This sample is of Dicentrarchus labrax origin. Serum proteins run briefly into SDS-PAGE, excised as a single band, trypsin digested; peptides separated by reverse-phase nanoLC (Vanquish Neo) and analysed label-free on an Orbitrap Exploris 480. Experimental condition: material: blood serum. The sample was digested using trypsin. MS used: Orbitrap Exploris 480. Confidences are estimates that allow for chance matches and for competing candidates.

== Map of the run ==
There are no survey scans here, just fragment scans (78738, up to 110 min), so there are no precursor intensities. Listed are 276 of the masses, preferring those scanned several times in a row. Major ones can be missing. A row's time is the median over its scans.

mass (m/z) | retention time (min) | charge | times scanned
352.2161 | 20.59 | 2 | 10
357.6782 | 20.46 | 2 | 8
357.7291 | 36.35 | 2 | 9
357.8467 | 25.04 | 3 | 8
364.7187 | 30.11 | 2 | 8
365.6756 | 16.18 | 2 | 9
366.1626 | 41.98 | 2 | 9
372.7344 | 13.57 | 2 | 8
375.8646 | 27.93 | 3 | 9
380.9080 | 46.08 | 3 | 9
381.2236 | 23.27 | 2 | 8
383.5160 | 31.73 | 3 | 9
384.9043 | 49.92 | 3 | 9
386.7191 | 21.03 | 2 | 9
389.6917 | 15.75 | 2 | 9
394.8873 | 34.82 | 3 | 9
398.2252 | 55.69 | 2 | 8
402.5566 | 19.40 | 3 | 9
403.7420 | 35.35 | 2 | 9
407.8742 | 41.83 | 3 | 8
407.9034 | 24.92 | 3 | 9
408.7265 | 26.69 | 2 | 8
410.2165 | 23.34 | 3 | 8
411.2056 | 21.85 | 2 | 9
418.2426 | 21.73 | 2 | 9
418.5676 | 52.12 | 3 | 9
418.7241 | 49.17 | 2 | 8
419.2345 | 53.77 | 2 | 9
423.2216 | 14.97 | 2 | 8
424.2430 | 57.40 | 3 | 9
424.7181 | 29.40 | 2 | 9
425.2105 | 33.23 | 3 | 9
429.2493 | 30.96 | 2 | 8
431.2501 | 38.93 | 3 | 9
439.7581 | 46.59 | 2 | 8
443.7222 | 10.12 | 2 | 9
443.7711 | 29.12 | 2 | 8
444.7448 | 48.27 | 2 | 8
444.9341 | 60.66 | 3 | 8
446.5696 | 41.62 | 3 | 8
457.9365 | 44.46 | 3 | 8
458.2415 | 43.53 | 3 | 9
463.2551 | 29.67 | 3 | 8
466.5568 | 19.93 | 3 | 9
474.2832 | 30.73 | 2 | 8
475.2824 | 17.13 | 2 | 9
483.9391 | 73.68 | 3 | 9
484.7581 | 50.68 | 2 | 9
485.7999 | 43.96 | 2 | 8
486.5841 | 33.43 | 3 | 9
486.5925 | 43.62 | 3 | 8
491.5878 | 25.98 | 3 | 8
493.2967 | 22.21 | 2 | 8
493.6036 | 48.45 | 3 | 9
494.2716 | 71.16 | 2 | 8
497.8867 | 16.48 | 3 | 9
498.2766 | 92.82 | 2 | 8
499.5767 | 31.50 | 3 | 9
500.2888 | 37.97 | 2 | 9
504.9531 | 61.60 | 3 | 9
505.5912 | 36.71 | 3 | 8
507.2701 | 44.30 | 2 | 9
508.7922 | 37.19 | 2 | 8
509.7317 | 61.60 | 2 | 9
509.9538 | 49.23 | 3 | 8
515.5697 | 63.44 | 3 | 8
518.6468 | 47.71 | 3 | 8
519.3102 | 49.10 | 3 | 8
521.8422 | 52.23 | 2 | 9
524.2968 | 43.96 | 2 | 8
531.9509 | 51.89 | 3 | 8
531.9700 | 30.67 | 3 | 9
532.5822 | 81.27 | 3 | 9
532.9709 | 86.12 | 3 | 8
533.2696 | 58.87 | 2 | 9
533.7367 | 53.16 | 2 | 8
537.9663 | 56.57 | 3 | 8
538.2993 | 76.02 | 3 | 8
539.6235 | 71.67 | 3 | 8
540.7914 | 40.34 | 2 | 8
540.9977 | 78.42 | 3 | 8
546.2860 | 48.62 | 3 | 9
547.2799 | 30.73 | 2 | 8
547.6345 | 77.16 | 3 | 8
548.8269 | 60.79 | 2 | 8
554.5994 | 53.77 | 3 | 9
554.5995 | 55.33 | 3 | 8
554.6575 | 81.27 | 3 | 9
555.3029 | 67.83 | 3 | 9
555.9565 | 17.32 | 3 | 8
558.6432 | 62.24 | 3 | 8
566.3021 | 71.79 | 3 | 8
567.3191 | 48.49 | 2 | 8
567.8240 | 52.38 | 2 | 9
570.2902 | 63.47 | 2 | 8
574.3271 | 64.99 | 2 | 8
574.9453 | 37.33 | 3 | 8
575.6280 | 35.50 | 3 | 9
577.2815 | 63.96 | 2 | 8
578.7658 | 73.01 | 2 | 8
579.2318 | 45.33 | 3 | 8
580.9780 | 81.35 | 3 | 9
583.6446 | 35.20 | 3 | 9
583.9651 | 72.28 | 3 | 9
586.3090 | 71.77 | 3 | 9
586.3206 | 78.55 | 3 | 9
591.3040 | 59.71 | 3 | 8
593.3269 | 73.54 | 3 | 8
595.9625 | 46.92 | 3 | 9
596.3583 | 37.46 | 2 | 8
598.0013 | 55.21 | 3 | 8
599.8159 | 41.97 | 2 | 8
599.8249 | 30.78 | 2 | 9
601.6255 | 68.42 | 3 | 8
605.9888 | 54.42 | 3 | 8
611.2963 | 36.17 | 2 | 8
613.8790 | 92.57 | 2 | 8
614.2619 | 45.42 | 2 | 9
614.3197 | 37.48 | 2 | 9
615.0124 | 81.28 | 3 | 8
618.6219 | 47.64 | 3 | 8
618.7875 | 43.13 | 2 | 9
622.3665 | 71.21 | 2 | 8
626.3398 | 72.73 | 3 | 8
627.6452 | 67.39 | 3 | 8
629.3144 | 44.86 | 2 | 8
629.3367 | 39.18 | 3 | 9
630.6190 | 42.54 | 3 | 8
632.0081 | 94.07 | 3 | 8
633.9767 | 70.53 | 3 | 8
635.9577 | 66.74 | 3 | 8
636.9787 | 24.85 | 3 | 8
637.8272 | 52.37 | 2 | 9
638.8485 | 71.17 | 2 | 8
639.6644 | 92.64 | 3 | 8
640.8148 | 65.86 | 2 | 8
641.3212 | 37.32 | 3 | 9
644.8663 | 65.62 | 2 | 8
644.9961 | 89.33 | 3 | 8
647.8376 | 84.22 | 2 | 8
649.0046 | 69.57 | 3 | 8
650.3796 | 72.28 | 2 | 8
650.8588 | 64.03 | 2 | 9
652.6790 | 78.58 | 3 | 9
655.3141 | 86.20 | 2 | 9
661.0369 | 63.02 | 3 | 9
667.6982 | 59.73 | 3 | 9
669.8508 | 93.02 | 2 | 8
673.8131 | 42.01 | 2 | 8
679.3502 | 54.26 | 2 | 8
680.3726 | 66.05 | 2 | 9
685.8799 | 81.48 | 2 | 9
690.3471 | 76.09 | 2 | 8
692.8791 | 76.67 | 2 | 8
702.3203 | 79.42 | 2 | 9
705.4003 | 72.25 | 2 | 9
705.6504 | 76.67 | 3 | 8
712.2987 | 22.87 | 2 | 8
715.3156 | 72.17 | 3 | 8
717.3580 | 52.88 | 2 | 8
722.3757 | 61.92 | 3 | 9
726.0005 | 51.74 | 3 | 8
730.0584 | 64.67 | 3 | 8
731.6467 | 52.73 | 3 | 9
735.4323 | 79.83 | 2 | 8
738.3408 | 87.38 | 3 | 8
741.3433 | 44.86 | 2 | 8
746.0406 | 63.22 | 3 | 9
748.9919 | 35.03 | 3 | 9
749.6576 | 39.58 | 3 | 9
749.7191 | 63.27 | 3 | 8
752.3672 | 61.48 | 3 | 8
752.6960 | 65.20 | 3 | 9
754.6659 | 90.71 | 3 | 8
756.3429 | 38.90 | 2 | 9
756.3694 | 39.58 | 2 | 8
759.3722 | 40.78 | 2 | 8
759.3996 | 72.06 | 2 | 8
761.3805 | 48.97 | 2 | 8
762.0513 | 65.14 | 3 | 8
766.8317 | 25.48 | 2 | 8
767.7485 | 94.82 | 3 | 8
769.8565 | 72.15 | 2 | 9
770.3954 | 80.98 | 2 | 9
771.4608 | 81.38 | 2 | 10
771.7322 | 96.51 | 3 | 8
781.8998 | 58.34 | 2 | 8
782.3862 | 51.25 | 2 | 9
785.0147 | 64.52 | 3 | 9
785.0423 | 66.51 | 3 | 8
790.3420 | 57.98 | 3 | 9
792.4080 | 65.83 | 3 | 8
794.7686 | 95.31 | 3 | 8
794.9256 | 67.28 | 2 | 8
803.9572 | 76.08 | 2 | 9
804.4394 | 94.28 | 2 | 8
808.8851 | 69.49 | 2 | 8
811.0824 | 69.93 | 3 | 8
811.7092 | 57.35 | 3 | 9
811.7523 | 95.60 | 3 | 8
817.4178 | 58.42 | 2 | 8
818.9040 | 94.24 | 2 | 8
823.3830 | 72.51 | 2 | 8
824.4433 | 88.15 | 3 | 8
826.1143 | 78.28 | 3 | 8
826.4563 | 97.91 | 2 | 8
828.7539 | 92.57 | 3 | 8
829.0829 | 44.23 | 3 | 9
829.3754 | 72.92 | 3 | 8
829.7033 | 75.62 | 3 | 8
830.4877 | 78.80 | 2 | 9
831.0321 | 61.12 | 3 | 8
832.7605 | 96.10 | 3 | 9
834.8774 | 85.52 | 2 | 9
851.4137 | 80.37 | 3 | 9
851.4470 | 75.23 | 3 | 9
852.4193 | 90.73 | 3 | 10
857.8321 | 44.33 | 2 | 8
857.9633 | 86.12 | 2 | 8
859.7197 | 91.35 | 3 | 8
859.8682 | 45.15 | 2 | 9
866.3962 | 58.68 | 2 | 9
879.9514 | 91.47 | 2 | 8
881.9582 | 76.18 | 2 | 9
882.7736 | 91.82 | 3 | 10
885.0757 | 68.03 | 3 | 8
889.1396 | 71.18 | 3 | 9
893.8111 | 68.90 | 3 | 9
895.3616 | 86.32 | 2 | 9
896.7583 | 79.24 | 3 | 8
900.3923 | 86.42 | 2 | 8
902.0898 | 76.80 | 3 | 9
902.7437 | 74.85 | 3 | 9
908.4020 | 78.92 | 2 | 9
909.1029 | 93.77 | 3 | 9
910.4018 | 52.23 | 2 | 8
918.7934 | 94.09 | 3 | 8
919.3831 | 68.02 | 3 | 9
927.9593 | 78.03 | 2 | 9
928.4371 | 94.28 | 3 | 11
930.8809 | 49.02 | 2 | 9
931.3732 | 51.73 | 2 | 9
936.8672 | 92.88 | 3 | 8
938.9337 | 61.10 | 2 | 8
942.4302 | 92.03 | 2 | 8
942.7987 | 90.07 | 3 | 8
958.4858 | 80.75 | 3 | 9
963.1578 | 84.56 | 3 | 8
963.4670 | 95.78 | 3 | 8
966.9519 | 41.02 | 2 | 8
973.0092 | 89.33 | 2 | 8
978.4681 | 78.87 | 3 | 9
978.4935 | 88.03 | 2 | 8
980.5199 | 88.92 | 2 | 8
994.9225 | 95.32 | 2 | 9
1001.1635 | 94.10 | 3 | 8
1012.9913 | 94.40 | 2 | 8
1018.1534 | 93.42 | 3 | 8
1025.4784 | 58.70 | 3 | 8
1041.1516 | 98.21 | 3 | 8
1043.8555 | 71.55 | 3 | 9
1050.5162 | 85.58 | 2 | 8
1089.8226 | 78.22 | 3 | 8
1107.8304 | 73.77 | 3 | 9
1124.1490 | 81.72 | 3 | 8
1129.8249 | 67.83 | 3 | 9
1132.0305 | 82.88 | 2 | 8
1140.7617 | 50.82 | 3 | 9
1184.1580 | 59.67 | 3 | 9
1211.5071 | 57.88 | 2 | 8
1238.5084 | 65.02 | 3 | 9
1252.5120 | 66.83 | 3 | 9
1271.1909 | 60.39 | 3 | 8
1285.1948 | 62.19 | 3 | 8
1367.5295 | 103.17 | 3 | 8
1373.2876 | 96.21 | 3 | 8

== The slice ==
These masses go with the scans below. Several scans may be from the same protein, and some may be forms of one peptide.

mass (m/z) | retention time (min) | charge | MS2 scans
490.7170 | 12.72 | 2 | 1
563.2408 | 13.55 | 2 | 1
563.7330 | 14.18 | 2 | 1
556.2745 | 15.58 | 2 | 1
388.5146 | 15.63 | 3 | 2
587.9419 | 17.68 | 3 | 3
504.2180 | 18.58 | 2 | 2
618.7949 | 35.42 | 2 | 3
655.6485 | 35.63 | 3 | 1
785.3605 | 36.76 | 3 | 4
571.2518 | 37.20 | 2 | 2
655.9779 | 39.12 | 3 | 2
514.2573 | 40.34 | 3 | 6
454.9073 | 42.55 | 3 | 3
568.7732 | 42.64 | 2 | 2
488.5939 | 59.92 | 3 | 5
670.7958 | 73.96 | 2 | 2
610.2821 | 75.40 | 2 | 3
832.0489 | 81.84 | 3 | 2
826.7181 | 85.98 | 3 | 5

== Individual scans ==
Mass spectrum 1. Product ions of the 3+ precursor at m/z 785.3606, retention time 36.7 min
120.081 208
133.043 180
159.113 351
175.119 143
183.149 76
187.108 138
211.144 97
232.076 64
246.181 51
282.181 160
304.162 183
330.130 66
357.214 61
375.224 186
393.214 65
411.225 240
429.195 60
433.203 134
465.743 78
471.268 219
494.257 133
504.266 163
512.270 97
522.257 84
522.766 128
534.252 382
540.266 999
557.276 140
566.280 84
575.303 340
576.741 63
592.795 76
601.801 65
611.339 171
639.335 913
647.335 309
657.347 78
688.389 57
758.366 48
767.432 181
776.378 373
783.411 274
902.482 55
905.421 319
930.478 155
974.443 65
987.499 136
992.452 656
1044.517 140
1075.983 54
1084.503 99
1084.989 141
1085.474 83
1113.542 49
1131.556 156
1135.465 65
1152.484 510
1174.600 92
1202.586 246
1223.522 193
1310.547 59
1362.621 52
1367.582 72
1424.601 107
First choice: SVQRPSQFGGSAC(+57.02)SEELTEER (confident)
Source protein: Complement component 6, duplicate 2 (LOC127370008, A0A8P4KJ15)
What each peak is: 120.081 [immonium F]; 133.043 [immonium C(cam)]; 159.113 [a2]; 175.119 [y1]; 187.108 [b2]; 232.076 [int(AC(+57.02))]; 304.162 [y2]; 433.203 [y3]; 465.743 [b8++]; 471.268 [b4]; 494.257 [b9++]; 522.766 [b10++]; 534.252 [y4]; 557.276 [b11-H2O++]; 566.280 [b11++]; 576.741 [y9++]; 592.795 [b12-H2O++]; 601.801 [b12++]; 647.335 [y5]; 758.366 [y6-H2O]; 776.378 [y6]; 783.411 [b7]; 902.482 [a8]; 905.421 [y7]; 930.478 [b8]; 974.443 [y8-H2O]; 987.499 [b9]; 992.452 [y8]; 1044.517 [b10]; 1075.983 [y19-NH3++]; 1113.542 [b11-H2O]; 1131.556 [b11]; 1135.465 [y9-NH3]; 1152.484 [y9]; 1174.600 [a12]; 1202.586 [b12]; 1223.522 [y10]; 1310.547 [y11]; 1362.621 [b13]; 1367.582 [y12]; 1424.601 [y13]

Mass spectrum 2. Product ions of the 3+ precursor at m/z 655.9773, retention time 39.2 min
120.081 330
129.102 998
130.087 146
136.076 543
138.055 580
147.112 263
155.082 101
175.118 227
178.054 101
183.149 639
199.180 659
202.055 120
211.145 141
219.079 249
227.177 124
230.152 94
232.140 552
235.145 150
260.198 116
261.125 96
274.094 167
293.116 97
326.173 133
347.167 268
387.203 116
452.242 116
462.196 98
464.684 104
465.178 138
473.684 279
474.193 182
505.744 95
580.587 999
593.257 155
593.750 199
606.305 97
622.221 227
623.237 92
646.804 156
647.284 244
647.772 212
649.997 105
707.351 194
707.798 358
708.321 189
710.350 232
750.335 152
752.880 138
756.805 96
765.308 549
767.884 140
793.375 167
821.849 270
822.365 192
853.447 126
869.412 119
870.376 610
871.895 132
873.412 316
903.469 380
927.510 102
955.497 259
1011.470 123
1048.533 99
First choice: LLPIDC(+57.02)KDNFKC(+57.02)DN(+0.98)GR (confident)
Source protein: Complement component 6, duplicate 2 (LOC127370008, A0A8P4KJ15)
What each peak is: 120.081 [immonium F]; 175.118 [y1]; 199.180 [a2]; 227.177 [b2]; 232.140 [y2]; 326.173 [int(PID)]; 347.167 [y3]; 462.196 [y4]; 580.587 [y14+++]; 622.221 [y5]; 707.798 [y11++]; 750.335 [y6]; 752.880 [b12++]; 756.805 [y12-NH3++]; 765.308 [y12++]; 821.849 [y13++]; 870.376 [y14++]; 955.497 [b8]

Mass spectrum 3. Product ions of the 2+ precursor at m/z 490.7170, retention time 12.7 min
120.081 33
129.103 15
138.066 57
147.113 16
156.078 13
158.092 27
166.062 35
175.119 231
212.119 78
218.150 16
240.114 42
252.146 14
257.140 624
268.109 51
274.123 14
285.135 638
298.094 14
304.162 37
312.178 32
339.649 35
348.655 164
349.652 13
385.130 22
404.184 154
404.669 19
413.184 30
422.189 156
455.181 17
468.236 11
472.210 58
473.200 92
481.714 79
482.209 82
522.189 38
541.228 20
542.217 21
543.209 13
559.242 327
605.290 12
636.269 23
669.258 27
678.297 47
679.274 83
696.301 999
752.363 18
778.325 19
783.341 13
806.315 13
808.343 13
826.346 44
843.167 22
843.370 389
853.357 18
First choice: HFHSC(+57.02)HR (confident)
Source protein: Cystatin fetuin-A-type domain-containing protein (ahsg1, A0A8P4FWC9)
What each peak is: 120.081 [immonium F]; 158.092 [y1-NH3]; 175.119 [y1]; 257.140 [a2]; 285.135 [b2]; 312.178 [y2]; 339.649 [y5-H2O++]; 348.655 [y5++]; 385.130 [int(HSC(+57.02))]; 404.184 [b3-H2O]; 413.184 [y6-H2O++]; 455.181 [y3-NH3]; 472.210 [y3]; 481.714 [p-H2O++]; 482.209 [p-NH3++]; 522.189 [int(HSC(+57.02)H)]; 541.228 [y4-H2O]; 542.217 [y4-NH3]; 559.242 [y4]; 669.258 [b5]; 678.297 [y5-H2O]; 679.274 [y5-NH3]; 696.301 [y5]; 778.325 [a6]; 806.315 [b6]; 826.346 [y6-NH3]; 843.370 [y6]

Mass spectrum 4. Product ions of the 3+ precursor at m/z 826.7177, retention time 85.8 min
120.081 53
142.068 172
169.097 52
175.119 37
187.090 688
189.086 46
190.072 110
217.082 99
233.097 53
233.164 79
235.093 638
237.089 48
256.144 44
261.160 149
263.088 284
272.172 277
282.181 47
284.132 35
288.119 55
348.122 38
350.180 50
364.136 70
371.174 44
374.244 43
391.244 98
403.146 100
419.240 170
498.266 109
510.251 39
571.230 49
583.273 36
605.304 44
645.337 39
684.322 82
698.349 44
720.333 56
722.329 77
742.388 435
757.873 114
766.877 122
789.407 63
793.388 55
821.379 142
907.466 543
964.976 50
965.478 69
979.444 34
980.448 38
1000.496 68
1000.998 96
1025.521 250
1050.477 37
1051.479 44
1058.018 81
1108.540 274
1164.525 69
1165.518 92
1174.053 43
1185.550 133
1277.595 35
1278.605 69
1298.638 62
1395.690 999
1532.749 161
First choice: MMTDADPALHPIC(+57.02)PWPFPEPR (confident)
Source protein: Cystatin fetuin-A-type domain-containing protein (ahsg1, A0A8P4FWC9)
What each peak is: 120.081 [immonium F]; 169.097 [int(PA)]; 175.119 [y1]; 189.086 [int(TD-CO)]; 217.082 [int(TD)]; 233.097 [int(MT)]; 235.093 [a2]; 263.088 [b2]; 272.172 [y2]; 282.181 [int(PAL)]; 288.119 [int(TDA)]; 348.122 [int(MTD)]; 364.136 [b3]; 371.174 [int(PIC(+57.02))]; 403.146 [int(TDAD)]; 419.240 [int(PALH)]; 498.266 [y4]; 645.337 [y5]; 698.349 [y11++]; 742.388 [y6]; 757.873 [y12-H2O++]; 766.877 [y12++]; 907.466 [y15++]; 964.976 [y16++]; 965.478 [y16++ isotope]; 1000.496 [y17++]; 1000.998 [y17++ isotope]; 1025.521 [y8]; 1058.018 [y18++]; 1108.540 [y19++]; 1174.053 [y20++]; 1185.550 [y9]; 1298.638 [y10]; 1395.690 [y11]; 1532.749 [y12]

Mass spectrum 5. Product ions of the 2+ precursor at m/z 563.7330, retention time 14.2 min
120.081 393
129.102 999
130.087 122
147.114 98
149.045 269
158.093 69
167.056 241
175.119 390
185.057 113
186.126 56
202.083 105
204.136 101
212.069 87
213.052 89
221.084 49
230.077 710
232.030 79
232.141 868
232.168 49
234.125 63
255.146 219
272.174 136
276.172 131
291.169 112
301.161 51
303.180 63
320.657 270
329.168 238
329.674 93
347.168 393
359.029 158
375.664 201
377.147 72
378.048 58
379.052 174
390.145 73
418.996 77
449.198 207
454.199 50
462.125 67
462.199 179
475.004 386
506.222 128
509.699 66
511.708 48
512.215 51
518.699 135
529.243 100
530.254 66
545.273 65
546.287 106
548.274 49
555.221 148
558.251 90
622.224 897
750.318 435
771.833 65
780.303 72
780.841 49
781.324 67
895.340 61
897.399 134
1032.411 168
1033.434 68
Relative to scan 2, the neutral mass is about 839.46 Da lighter. The peaks in common include scan 2's y1, y2, y3, y4, y5 and y6.
First choice: DNFKC(+57.02)DN(+0.98)GR (confident)
Source protein: Complement component 6, duplicate 2 (LOC127370008, A0A8P4KJ15)
What each peak is: 120.081 [immonium F]; 158.093 [y1-NH3]; 175.119 [y1]; 202.083 [a2]; 212.069 [b2-H2O]; 213.052 [b2-NH3]; 230.077 [b2]; 232.141 [y2]; 276.172 [int(FK)]; 347.168 [y3]; 375.664 [y6++]; 377.147 [b3]; 449.198 [y7++]; 462.199 [y4]; 506.222 [y8++]; 555.221 [p-NH3++]; 622.224 [y5]; 750.318 [y6]; 780.303 [b6]; 895.340 [b7]; 897.399 [y7]

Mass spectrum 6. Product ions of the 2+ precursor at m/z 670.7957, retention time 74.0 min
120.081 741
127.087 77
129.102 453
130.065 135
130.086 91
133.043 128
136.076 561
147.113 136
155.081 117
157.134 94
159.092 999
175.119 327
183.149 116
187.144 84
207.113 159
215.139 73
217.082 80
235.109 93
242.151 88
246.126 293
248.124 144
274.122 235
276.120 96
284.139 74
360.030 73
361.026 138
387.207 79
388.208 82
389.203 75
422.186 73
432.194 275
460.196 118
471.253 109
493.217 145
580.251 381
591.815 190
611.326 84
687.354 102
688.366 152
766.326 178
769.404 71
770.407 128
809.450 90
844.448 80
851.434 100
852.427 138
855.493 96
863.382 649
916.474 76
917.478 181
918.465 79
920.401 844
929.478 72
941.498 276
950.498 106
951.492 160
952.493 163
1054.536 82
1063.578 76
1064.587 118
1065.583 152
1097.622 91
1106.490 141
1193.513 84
First choice: FSWGPWSAC(+57.02)SR (confident)
Source protein: Complement component 6, duplicate 2 (LOC127370008, A0A8P4KJ15)
What each peak is: 120.081 [immonium F]; 127.087 [int(GP-CO)]; 133.043 [immonium C(cam)]; 155.081 [int(GP)]; 159.092 [immonium W]; 175.119 [y1]; 207.113 [a2]; 235.109 [b2]; 284.139 [int(PW)]; 422.186 [y3]; 432.194 [y7++]; 460.196 [b4-H2O]; 493.217 [y4]; 580.251 [y5]; 766.326 [y6]; 863.382 [y7]; 920.401 [y8]; 1106.490 [y9]; 1193.513 [y10]

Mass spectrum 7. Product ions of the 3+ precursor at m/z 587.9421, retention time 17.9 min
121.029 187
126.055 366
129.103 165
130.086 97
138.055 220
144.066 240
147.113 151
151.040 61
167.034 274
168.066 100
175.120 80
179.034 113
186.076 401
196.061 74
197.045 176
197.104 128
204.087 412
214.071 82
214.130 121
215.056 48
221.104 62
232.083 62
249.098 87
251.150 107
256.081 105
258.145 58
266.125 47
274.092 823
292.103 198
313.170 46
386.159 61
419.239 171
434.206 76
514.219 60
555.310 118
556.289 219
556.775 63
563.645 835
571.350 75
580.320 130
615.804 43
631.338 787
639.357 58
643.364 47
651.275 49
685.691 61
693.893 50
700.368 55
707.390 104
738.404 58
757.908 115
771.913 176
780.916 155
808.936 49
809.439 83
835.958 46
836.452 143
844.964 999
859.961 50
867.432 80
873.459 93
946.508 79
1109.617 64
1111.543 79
First choice: (-17.03)-QHHQHPFSSHHPFR (probable)
Source protein: Cystatin fetuin-A-type domain-containing protein (ahsg1, A0A8P4FWC9)
What each peak is: 175.120 [y1]; 221.104 [a2]; 249.098 [b2]; 386.159 [b3]; 419.239 [y3]; 514.219 [b4]; 556.289 [y4]; 615.804 [y10-H2O++]; 651.275 [b5]; 867.432 [y7]; 1111.543 [y9]

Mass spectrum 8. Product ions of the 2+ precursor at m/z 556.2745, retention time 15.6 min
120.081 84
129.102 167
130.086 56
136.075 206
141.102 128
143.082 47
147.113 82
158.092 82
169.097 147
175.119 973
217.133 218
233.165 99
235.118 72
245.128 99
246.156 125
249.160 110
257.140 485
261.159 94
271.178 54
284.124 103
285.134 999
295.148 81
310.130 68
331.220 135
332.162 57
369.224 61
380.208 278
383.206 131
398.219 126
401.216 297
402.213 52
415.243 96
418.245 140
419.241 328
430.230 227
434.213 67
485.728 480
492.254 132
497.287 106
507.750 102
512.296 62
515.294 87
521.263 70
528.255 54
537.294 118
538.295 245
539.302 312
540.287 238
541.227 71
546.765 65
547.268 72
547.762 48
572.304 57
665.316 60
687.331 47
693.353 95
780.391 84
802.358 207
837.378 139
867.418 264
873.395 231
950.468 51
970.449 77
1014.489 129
Compared with scan 7, the neutral mass is about 650.27 Da lighter. Recurring here: scan 7's y1, y3 and y7.
First choice: PFSSHHPFR (confident)
Source protein: Cystatin fetuin-A-type domain-containing protein (ahsg1, A0A8P4FWC9)
What each peak is: 120.081 [immonium F]; 158.092 [y1-NH3]; 175.119 [y1]; 217.133 [a2]; 245.128 [b2]; 332.162 [b3]; 402.213 [y3-NH3]; 419.241 [y3]; 434.213 [y7++]; 507.750 [y8++]; 547.268 [p-H2O++]; 547.762 [p-NH3++]; 693.353 [y5]; 780.391 [y6]; 867.418 [y7]; 1014.489 [y8]

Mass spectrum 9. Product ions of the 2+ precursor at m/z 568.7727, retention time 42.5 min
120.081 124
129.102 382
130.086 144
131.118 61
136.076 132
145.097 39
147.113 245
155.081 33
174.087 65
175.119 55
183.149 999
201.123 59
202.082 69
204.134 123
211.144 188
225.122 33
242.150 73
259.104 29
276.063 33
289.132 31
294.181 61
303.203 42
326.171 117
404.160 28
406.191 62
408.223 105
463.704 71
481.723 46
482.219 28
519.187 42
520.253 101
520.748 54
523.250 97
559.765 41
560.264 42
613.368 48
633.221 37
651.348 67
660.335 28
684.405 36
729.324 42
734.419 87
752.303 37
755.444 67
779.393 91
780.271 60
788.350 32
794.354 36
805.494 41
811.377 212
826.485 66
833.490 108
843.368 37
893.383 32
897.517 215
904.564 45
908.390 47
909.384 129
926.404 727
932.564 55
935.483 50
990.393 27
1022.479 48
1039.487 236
First choice: PIDC(+57.02)KDNFK (confident)
Source protein: Complement component 6, duplicate 2 (LOC127370008, A0A8P4KJ15)
What each peak is: 120.081 [immonium F]; 129.102 [y1-H2O]; 130.086 [y1-NH3]; 147.113 [y1]; 183.149 [a2]; 211.144 [b2]; 276.063 [int(DC(+57.02))]; 289.132 [int(C(+57.02)K)]; 294.181 [y2]; 326.171 [b3]; 404.160 [int(DC(+57.02)K)]; 406.191 [y6++]; 408.223 [y3]; 463.704 [y7++]; 519.187 [int(DC(+57.02)KD)]; 520.253 [y8++]; 523.250 [y4]; 559.765 [p-H2O++]; 560.264 [p-NH3++]; 651.348 [y5]; 729.324 [b6]; 794.354 [y6-NH3]; 811.377 [y6]; 843.368 [b7]; 908.390 [y7-H2O]; 909.384 [y7-NH3]; 926.404 [y7]; 1039.487 [y8]

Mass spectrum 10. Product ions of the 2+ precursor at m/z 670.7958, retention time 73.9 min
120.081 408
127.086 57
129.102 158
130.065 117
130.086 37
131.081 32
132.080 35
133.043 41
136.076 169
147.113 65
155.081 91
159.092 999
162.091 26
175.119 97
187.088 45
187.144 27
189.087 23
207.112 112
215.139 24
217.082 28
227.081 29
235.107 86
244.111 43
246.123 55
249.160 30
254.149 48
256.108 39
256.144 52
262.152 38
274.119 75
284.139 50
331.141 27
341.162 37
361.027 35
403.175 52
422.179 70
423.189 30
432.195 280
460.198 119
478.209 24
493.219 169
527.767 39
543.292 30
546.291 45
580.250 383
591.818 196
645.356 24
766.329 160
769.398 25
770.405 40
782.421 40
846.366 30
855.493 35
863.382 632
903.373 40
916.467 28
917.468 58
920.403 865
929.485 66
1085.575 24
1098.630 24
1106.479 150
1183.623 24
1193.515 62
Same precursor as scan 6 and at about the same time. The peaks in common include that scan's y4, y5, y6, y7, y7++, y8, y9 and y10.
First choice: FSWGPWSAC(+57.02)SR (confident)
Source protein: Complement component 6, duplicate 2 (LOC127370008, A0A8P4KJ15)
What each peak is: 120.081 [immonium F]; 127.086 [int(GP-CO)]; 133.043 [immonium C(cam)]; 155.081 [int(GP)]; 159.092 [immonium W]; 175.119 [y1]; 207.112 [a2]; 235.107 [b2]; 246.123 [int(SW-CO)]; 256.108 [int(SW-H2O)]; 256.144 [int(PW-CO)]; 262.152 [y2]; 274.119 [int(SW)]; 284.139 [int(PW)]; 331.141 [int(SWG)]; 341.162 [int(WGP)]; 403.175 [b3-H2O]; 422.179 [y3]; 423.189 [y7-H2O++]; 432.195 [y7++]; 460.198 [b4-H2O]; 478.209 [b4]; 493.219 [y4]; 580.250 [y5]; 766.329 [y6]; 863.382 [y7]; 903.373 [y8-NH3]; 920.403 [y8]; 1106.479 [y9]; 1193.515 [y10]

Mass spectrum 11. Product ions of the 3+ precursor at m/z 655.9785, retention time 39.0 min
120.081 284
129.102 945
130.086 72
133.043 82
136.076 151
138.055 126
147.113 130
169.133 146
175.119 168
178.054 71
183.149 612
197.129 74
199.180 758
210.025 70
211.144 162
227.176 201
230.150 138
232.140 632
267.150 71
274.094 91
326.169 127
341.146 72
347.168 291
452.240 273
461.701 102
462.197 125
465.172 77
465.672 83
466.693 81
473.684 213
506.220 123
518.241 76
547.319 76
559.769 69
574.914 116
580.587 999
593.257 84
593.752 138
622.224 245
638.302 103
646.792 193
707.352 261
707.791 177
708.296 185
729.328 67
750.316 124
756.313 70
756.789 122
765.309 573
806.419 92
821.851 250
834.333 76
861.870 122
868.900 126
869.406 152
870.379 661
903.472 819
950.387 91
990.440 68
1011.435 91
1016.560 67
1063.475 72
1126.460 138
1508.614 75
The same precursor as scan 2 and at about the same time. The peaks in common include that scan's y3, y4, y5, y11++, y12++, y13++, y14++ and y14+++.
First choice: LLPIDC(+57.02)KDNFKC(+57.02)DN(+0.98)GR (confident)
Source protein: Complement component 6, duplicate 2 (LOC127370008, A0A8P4KJ15)
What each peak is: 120.081 [immonium F]; 133.043 [immonium C(cam)]; 175.119 [y1]; 199.180 [a2]; 227.176 [b2]; 232.140 [y2]; 326.169 [int(PID)]; 347.168 [y3]; 462.197 [y4]; 506.220 [y8++]; 580.587 [y14+++]; 622.224 [y5]; 707.791 [y11++]; 708.296 [y11++ isotope]; 729.328 [int(PIDC(+57.02)KD)]; 750.316 [y6]; 756.789 [y12-NH3++]; 765.309 [y12++]; 821.851 [y13++]; 861.870 [y14-NH3++]; 870.379 [y14++]; 1011.435 [y8]; 1126.460 [y9]

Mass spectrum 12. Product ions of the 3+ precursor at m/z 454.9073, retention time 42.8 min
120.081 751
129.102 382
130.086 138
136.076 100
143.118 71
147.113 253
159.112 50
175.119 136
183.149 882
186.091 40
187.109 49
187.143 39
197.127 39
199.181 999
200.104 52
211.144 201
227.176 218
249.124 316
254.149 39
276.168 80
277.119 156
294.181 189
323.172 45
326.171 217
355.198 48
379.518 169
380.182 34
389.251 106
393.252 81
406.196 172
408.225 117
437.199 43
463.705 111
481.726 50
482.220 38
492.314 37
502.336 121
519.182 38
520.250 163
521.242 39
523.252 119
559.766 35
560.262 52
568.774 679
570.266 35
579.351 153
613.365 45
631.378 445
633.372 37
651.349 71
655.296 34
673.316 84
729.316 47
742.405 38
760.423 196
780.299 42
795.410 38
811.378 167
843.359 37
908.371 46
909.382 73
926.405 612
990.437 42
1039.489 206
Against scan 9, this peptide measures about 226.17 Da heavier. The peaks in common include that scan's y4, y5, y6, y6++, y7, y7++, y8 and y8++.
First choice: LLPIDC(+57.02)KDNFK (confident)
Source protein: Complement component 6, duplicate 2 (LOC127370008, A0A8P4KJ15)
What each peak is: 120.081 [immonium F]; 129.102 [y1-H2O]; 130.086 [y1-NH3]; 147.113 [y1]; 183.149 [int(LP-CO)]; 199.181 [a2]; 211.144 [int(LP)]; 227.176 [b2]; 294.181 [y2]; 326.171 [int(PID)]; 379.518 [y9+++]; 406.196 [y6++]; 408.225 [y3]; 463.705 [y7++]; 520.250 [y8++]; 523.252 [y4]; 559.766 [y9-H2O++]; 560.262 [y9-NH3++]; 568.774 [y9++]; 651.349 [y5]; 811.378 [y6]; 909.382 [y7-NH3]; 926.405 [y7]; 1039.489 [y8]

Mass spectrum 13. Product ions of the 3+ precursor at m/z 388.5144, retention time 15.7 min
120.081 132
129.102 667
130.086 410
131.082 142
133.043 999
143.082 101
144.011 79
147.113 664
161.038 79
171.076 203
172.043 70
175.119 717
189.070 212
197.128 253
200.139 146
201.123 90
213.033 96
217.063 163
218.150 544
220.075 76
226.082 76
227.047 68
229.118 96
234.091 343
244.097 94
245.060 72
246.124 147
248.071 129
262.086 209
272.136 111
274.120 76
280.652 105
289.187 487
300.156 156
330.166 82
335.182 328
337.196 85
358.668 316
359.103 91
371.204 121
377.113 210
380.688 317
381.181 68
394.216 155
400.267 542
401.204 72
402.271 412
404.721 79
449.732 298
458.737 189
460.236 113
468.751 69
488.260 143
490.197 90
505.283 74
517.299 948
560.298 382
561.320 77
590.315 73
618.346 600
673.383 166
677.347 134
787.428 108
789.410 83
First choice: SC(+57.02)ENLC(+57.02)PKR (confident)
Source protein: Complement component 6, duplicate 2 (LOC127370008, A0A8P4KJ15)
What each peak is: 133.043 [immonium C(cam)]; 175.119 [y1]; 220.075 [a2]; 248.071 [b2]; 272.136 [y4-NH3++]; 280.652 [y4++]; 337.196 [y5++]; 359.103 [b3-H2O]; 377.113 [b3]; 394.216 [y6++]; 400.267 [y3]; 449.732 [y7-H2O++]; 458.737 [y7++]; 560.298 [y4]; 673.383 [y5]; 787.428 [y6]

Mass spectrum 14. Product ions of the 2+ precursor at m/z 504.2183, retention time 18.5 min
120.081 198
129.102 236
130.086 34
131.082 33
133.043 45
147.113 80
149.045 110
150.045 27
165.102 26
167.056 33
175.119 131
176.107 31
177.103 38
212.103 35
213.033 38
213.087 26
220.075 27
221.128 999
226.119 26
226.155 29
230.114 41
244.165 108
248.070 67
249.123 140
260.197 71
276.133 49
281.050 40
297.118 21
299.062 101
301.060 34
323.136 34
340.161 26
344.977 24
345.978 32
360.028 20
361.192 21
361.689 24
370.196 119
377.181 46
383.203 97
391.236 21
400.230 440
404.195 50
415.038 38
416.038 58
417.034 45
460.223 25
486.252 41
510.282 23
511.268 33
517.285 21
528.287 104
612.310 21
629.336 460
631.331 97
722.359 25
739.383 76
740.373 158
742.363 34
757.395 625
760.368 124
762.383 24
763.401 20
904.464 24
Relative to scan 13, the neutral mass is about 156.10 Da lighter. Recurring here: scan 13's b2. Shifted by that mass: that scan's y3 to 244.165 (y2 here), y4 to 404.195 (y3 here), y5 to 517.285 (y4 here), y6 to 631.331 (y5 here).
First choice: SC(+57.02)ENLC(+57.02)PK (probable)
Source protein: Complement component 6, duplicate 2 (LOC127370008, A0A8P4KJ15)
What each peak is: 129.102 [y1-H2O]; 130.086 [y1-NH3]; 133.043 [immonium C(cam)]; 147.113 [y1]; 220.075 [a2]; 226.155 [y2-H2O]; 244.165 [y2]; 248.070 [b2]; 404.195 [y3]; 517.285 [y4]; 631.331 [y5]; 742.363 [y6-H2O]; 760.368 [y6]
Apparently also in the isolation window: TFQTQPQR, 2+, precursor 503.26. Ions: 175.119 [y1]; 249.123 [b2]; 377.181 [b3]; 400.230 [y3]; 528.287 [y4]; 629.336 [y5]; 757.395 [y6]; 904.464 [y7]

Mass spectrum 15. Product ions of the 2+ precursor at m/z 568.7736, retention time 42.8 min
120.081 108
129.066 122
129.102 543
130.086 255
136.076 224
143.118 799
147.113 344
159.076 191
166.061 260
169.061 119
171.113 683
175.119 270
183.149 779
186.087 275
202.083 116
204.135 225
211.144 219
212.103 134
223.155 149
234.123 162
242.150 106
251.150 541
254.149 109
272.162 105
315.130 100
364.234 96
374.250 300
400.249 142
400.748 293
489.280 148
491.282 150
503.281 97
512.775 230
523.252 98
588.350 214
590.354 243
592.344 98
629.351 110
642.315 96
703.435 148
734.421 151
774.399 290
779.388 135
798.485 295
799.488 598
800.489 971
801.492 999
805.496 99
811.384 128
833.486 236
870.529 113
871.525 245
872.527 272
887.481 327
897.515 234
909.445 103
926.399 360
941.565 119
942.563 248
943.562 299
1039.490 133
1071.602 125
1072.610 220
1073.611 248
Same precursor as scan 9 and at about the same time. The peaks in common include scan 9's b2, y1, y4, y6, y7 and y8.
First choice: PIDC(+57.02)KDNFK (probable)
Source protein: Complement component 6, duplicate 2 (LOC127370008, A0A8P4KJ15)
What each peak is: 120.081 [immonium F]; 129.102 [y1-H2O]; 130.086 [y1-NH3]; 147.113 [y1]; 183.149 [a2]; 211.144 [b2]; 523.252 [y4]; 811.384 [y6]; 926.399 [y7]; 1039.490 [y8]

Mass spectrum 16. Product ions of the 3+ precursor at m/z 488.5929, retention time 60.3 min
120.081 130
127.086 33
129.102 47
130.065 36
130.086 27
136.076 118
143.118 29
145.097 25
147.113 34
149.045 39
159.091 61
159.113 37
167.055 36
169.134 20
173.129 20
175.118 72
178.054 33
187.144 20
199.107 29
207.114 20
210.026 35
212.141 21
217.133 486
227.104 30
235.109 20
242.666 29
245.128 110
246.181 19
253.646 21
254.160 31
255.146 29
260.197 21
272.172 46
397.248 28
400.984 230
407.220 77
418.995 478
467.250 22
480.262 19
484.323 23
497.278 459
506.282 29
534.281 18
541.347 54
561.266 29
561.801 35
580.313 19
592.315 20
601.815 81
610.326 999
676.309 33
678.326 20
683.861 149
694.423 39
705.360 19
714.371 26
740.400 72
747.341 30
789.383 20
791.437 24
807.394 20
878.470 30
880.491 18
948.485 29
First choice: PFPEPRPHPHPR (confident)
Source protein: Cystatin fetuin-A-type domain-containing protein (ahsg1, A0A8P4FWC9)
What each peak is: 120.081 [immonium F]; 175.118 [y1]; 199.107 [int(PE-CO)]; 217.133 [a2]; 227.104 [int(PE)]; 245.128 [b2]; 253.646 [y4++]; 254.160 [y2-H2O]; 255.146 [y2-NH3]; 272.172 [y2]; 407.220 [y10+++]; 497.278 [y8++]; 506.282 [y4]; 561.801 [y9++]; 601.815 [y10-NH3++]; 610.326 [y10++]; 683.861 [y11++]; 714.371 [int(PEPRPH)]; 740.400 [y6]

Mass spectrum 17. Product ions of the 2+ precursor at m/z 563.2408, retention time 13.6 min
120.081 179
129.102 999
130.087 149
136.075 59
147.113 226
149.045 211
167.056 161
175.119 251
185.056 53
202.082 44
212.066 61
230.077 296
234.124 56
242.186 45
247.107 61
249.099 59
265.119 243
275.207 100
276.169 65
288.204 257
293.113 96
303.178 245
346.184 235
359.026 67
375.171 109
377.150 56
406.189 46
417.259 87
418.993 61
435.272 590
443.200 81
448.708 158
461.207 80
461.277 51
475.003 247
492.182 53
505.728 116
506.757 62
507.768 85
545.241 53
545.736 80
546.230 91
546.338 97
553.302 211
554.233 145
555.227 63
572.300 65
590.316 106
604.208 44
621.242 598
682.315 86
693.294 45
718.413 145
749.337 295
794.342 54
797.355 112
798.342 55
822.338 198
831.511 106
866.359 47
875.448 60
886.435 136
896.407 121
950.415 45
Against scan 5, this peptide measures about 0.98 Da lighter. Shared peaks include that scan's b2, b3 and y1. Shifted by that mass, divided by the ion's charge: that scan's y3 to 346.184, y4 to 461.207, y5 to 621.242, y6 to 749.337, y6++ to 375.171.
First choice: DNFKC(+57.02)DNGR (confident)
Source protein: Complement component 6, duplicate 2 (LOC127370008, A0A8P4KJ15)
What each peak is: 120.081 [immonium F]; 175.119 [y1]; 202.082 [a2]; 212.066 [b2-H2O]; 230.077 [b2]; 346.184 [y3]; 375.171 [y6++]; 377.150 [b3]; 443.200 [y4-H2O]; 448.708 [y7++]; 461.207 [y4]; 505.728 [y8++]; 554.233 [p-H2O++]; 621.242 [y5]; 749.337 [y6]; 896.407 [y7]

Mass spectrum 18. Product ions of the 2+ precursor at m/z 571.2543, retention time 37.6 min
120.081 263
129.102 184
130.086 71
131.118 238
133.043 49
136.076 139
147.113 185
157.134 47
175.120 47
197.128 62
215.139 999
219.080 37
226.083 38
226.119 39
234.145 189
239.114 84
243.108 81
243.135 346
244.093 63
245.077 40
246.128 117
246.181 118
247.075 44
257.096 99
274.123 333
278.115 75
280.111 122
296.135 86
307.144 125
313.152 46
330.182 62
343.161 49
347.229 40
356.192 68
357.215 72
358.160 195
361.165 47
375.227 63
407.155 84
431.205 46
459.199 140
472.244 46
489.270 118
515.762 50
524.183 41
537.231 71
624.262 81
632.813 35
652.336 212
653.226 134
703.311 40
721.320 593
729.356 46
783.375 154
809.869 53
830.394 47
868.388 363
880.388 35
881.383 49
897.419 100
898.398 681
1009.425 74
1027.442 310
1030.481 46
First choice: IC(+57.02)FPSTEC(+57.02)K (confident)
Source protein: Complement component 6, duplicate 2 (LOC127370008, A0A8P4KJ15)
What each peak is: 120.081 [immonium F]; 129.102 [y1-H2O]; 130.086 [y1-NH3]; 133.043 [immonium C(cam)]; 147.113 [y1]; 246.128 [a2]; 274.123 [b2]; 307.144 [y2]; 361.165 [y6++]; 537.231 [y4]; 624.262 [y5]; 703.311 [y6-H2O]; 721.320 [y6]; 868.388 [y7]

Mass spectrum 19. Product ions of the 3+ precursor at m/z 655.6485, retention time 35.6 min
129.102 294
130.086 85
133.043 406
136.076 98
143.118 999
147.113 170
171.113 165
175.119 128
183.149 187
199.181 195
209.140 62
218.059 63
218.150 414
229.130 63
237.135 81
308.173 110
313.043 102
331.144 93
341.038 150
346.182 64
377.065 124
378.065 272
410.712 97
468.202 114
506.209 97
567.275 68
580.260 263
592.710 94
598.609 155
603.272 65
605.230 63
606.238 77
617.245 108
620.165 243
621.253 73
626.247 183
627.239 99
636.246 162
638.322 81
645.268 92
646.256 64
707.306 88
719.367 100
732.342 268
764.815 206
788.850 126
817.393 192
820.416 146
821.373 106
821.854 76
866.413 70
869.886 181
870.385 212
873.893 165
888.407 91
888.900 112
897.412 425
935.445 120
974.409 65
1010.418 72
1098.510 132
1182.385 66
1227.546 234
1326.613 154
Relative to scan 2, the neutral mass is about 0.99 Da lighter. The peaks in common include scan 2's y1. Shifted by that mass, divided by the ion's charge: scan 2's y3 to 346.182, y11++ to 707.306, y12++ to 764.815, y13++ to 821.373, y14++ to 869.886.
First choice: LLPIDC(+57.02)KDNFKC(+57.02)DNGR (probable)
Source protein: Complement component 6, duplicate 2 (LOC127370008, A0A8P4KJ15)
What each peak is: 133.043 [immonium C(cam)]; 175.119 [y1]; 199.181 [a2]; 346.182 [y3]; 580.260 [y14+++]; 621.253 [y5]; 707.306 [y11++]; 764.815 [y12++]; 821.373 [y13++]; 869.886 [y14++]; 870.385 [y14++ isotope]
Apparently also in the isolation window: GLC(+57.02)GLHVEYDTTERDAK, 3+, precursor 655.31. Ions: 147.113 [y1]; 171.113 [b2]; 218.150 [y2]; 331.144 [b3]; 719.367 [y6]; 820.416 [y7]; 935.445 [y8]; 1098.510 [y9]; 1227.546 [y10]; 1326.613 [y11]

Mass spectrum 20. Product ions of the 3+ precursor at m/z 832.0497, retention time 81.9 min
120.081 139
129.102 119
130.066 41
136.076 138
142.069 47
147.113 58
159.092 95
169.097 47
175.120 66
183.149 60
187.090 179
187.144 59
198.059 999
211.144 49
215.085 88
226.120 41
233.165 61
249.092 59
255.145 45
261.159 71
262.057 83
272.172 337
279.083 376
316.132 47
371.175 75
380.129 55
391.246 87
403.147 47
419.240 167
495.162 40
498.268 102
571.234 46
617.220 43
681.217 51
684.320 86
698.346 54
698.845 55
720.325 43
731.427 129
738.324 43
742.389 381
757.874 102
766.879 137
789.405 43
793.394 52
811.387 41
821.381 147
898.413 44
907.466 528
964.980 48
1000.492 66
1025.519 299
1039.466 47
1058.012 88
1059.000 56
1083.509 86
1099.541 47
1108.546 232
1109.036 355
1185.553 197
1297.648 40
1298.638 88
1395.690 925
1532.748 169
Against scan 4, the neutral mass is about 16.00 Da heavier. Recurring here: scan 4's y11, y11++, y12, y12++, y15++, y16++, y17++ and y18++. Shifted by that mass: scan 4's b2 to 279.083, b3 to 380.129.
First choice: MM(+15.99)TDADPALHPIC(+57.02)PWPFPEPR (probable) / M(+15.99)MTDADPALHPIC(+57.02)PWPFPEPR (unlikely)
Same sequence; the site is what is uncertain.
Source protein: Cystatin fetuin-A-type domain-containing protein (ahsg1, A0A8P4FWC9)
What each peak is, taking the likeliest candidate: 120.081 [immonium F]; 159.092 [immonium W]; 169.097 [int(PA)]; 175.120 [y1]; 183.149 [int(PI-CO)]; 211.144 [int(PI)]; 215.085 [b2-CH4SO]; 249.092 [int(M(+15.99)T)]; 255.145 [y2-NH3]; 272.172 [y2]; 279.083 [b2]; 316.132 [b3-CH4SO]; 371.175 [int(PIC(+57.02))]; 380.129 [b3]; 403.147 [int(TDAD)]; 419.240 [int(PALH)]; 495.162 [b4]; 498.268 [y4]; 617.220 [b6-CH4SO]; 681.217 [b6]; 698.346 [y11++]; 698.845 [y11++ isotope]; 742.389 [y6]; 757.874 [y12-H2O++]; 766.879 [y12++]; 907.466 [y15++]; 964.980 [y16++]; 1000.492 [y17++]; 1025.519 [y8]; 1058.012 [y18++]; 1185.553 [y9]; 1298.638 [y10]; 1395.690 [y11]; 1532.748 [y12]

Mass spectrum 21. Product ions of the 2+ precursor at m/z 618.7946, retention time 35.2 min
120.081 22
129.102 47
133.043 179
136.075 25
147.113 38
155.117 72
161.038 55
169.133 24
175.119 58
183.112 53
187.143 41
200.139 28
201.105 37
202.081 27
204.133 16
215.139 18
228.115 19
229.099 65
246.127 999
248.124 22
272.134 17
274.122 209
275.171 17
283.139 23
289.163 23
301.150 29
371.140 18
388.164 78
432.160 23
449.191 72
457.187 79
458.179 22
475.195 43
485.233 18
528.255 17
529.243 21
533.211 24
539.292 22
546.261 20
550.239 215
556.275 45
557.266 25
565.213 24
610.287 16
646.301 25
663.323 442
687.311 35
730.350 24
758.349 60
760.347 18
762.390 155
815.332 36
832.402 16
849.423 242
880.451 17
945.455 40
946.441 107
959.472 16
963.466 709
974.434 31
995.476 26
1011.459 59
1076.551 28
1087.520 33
First choice: C(+57.02)INSVLTC(+57.02)NR (confident)
Source protein: Complement component 6, duplicate 2 (LOC127370008, A0A8P4KJ15)
What each peak is: 133.043 [a1]; 175.119 [y1]; 187.143 [int(LT-CO)]; 202.081 [int(NS)]; 215.139 [int(LT)]; 246.127 [a2]; 272.134 [y2-NH3]; 274.122 [b2]; 283.139 [int(NSV-H2O)]; 289.163 [y2]; 301.150 [int(NSV)]; 371.140 [b3-NH3]; 388.164 [b3]; 449.191 [y3]; 457.187 [b4-H2O]; 475.195 [b4]; 533.211 [y4-NH3]; 550.239 [y4]; 610.287 [p-NH3++]; 646.301 [y5-NH3]; 663.323 [y5]; 762.390 [y6]; 832.402 [y7-NH3]; 849.423 [y7]; 945.455 [y8-H2O]; 946.441 [y8-NH3]; 963.466 [y8]; 1076.551 [y9]

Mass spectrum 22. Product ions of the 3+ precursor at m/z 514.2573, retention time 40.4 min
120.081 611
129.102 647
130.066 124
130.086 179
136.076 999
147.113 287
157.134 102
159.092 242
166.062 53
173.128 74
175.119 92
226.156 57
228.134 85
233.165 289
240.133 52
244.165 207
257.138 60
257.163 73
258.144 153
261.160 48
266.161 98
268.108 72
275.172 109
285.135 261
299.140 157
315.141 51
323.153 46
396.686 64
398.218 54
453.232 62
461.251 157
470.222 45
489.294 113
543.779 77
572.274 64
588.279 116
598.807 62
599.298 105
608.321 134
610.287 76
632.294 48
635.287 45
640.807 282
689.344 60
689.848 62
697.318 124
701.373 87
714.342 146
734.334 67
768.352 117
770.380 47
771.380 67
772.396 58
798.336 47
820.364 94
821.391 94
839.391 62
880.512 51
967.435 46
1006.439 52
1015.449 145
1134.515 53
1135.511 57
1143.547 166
First choice: IFHKDEYFWQK (confident)
Source protein: Complement component 6, duplicate 2 (LOC127370008, A0A8P4KJ15)
What each peak is: 120.081 [immonium F]; 129.102 [y1-H2O]; 130.086 [y1-NH3]; 136.076 [immonium Y]; 147.113 [y1]; 159.092 [immonium W]; 233.165 [a2]; 257.138 [int(FH-CO)]; 257.163 [y2-H2O]; 258.144 [y2-NH3]; 261.160 [b2]; 266.161 [int(HK)]; 275.172 [y2]; 285.135 [int(FH)]; 398.218 [b3]; 461.251 [y3]; 572.274 [y8++]; 608.321 [y4]; 632.294 [y9-NH3++]; 640.807 [y9++]; 714.342 [y10++]; 770.380 [b6]; 771.380 [y5]; 1015.449 [y7]; 1143.547 [y8]

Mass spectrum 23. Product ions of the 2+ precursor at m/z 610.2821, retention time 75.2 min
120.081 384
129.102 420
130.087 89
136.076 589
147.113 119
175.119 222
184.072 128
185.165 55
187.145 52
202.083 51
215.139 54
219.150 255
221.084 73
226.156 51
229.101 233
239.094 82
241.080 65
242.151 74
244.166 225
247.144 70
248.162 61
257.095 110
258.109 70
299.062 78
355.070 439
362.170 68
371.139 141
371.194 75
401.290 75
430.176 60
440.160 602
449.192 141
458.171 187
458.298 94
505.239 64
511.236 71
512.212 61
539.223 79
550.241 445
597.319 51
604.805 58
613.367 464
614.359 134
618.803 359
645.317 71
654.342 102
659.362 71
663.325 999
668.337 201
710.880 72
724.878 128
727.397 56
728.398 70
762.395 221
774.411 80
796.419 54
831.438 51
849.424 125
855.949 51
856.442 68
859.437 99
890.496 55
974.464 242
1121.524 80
Relative to scan 21, this peptide measures about 17.02 Da lighter. Recurring here: scan 21's y1, y3, y4, y5, y6 and y7. Moved by the same mass: scan 21's b2 to 257.095, b3 to 371.139, b4 to 458.171.
First choice: C(+39.99)INSVLTC(+57.02)NR (likely)
Source protein: Complement component 6, duplicate 2 (LOC127370008, A0A8P4KJ15), if the peptide is right
What each peak is: 175.119 [y1]; 229.101 [a2]; 257.095 [b2]; 371.139 [b3]; 430.176 [a4]; 440.160 [b4-H2O]; 449.192 [y3]; 458.171 [b4]; 539.223 [b5-H2O]; 550.241 [y4]; 645.317 [y5-H2O]; 663.325 [y5]; 762.395 [y6]; 849.424 [y7]

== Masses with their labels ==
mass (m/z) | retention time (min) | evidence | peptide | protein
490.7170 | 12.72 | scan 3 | HFHSC(+57.02)HR | ahsg1
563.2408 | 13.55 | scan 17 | DNFKC(+57.02)DNGR | Complement component 6, duplicate 2 (A0A8P4KJ15)
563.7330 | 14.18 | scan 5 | DNFKC(+57.02)DN(+0.98)GR | Complement component 6, duplicate 2 (A0A8P4KJ15)
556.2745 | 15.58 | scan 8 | PFSSHHPFR | ahsg1
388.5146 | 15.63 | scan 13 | SC(+57.02)ENLC(+57.02)PKR | Complement component 6, duplicate 2 (A0A8P4KJ15)
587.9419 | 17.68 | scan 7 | (-17.03)-QHHQHPFSSHHPFR | ahsg1
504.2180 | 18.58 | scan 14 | SC(+57.02)ENLC(+57.02)PK | Complement component 6, duplicate 2 (A0A8P4KJ15)
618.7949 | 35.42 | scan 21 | C(+57.02)INSVLTC(+57.02)NR | Complement component 6, duplicate 2 (A0A8P4KJ15)
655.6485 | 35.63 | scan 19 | LLPIDC(+57.02)KDNFKC(+57.02)DNGR | Complement component 6, duplicate 2 (A0A8P4KJ15)
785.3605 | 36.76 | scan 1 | SVQRPSQFGGSAC(+57.02)SEELTEER | Complement component 6, duplicate 2 (A0A8P4KJ15)
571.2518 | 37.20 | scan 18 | IC(+57.02)FPSTEC(+57.02)K | Complement component 6, duplicate 2 (A0A8P4KJ15)
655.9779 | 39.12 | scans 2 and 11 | LLPIDC(+57.02)KDNFKC(+57.02)DN(+0.98)GR | Complement component 6, duplicate 2 (A0A8P4KJ15)
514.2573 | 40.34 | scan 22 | IFHKDEYFWQK | Complement component 6, duplicate 2 (A0A8P4KJ15)
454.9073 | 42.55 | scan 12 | LLPIDC(+57.02)KDNFK | Complement component 6, duplicate 2 (A0A8P4KJ15)
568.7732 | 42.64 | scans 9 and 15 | PIDC(+57.02)KDNFK | Complement component 6, duplicate 2 (A0A8P4KJ15)
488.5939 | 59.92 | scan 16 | PFPEPRPHPHPR | ahsg1
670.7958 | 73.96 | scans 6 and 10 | FSWGPWSAC(+57.02)SR | Complement component 6, duplicate 2 (A0A8P4KJ15)
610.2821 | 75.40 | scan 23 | C(+39.99)INSVLTC(+57.02)NR (uncertain) | Complement component 6, duplicate 2 (A0A8P4KJ15), if the peptide is right
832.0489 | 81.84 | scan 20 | MM(+15.99)TDADPALHPIC(+57.02)PWPFPEPR (site uncertain) | ahsg1
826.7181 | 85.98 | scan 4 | MMTDADPALHPIC(+57.02)PWPFPEPR | ahsg1

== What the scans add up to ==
- Scans 1, 2, 5, 6, 9, 10, 11, 12, 13, 14, 15, 17, 18, 19, 21 and 22: 11 peptides of Complement component 6, duplicate 2 (LOC127370008, A0A8P4KJ15). These scans cover residues 28-38, 50-69 and 106-161 of its 941 residues. Scan 23 may belong here too.
- Scans 3, 4, 7, 8, 16 and 20: 5 peptides of Cystatin fetuin-A-type domain-containing protein (ahsg1, A0A8P4FWC9). These scans cover residues 342-389 of its 391 residues.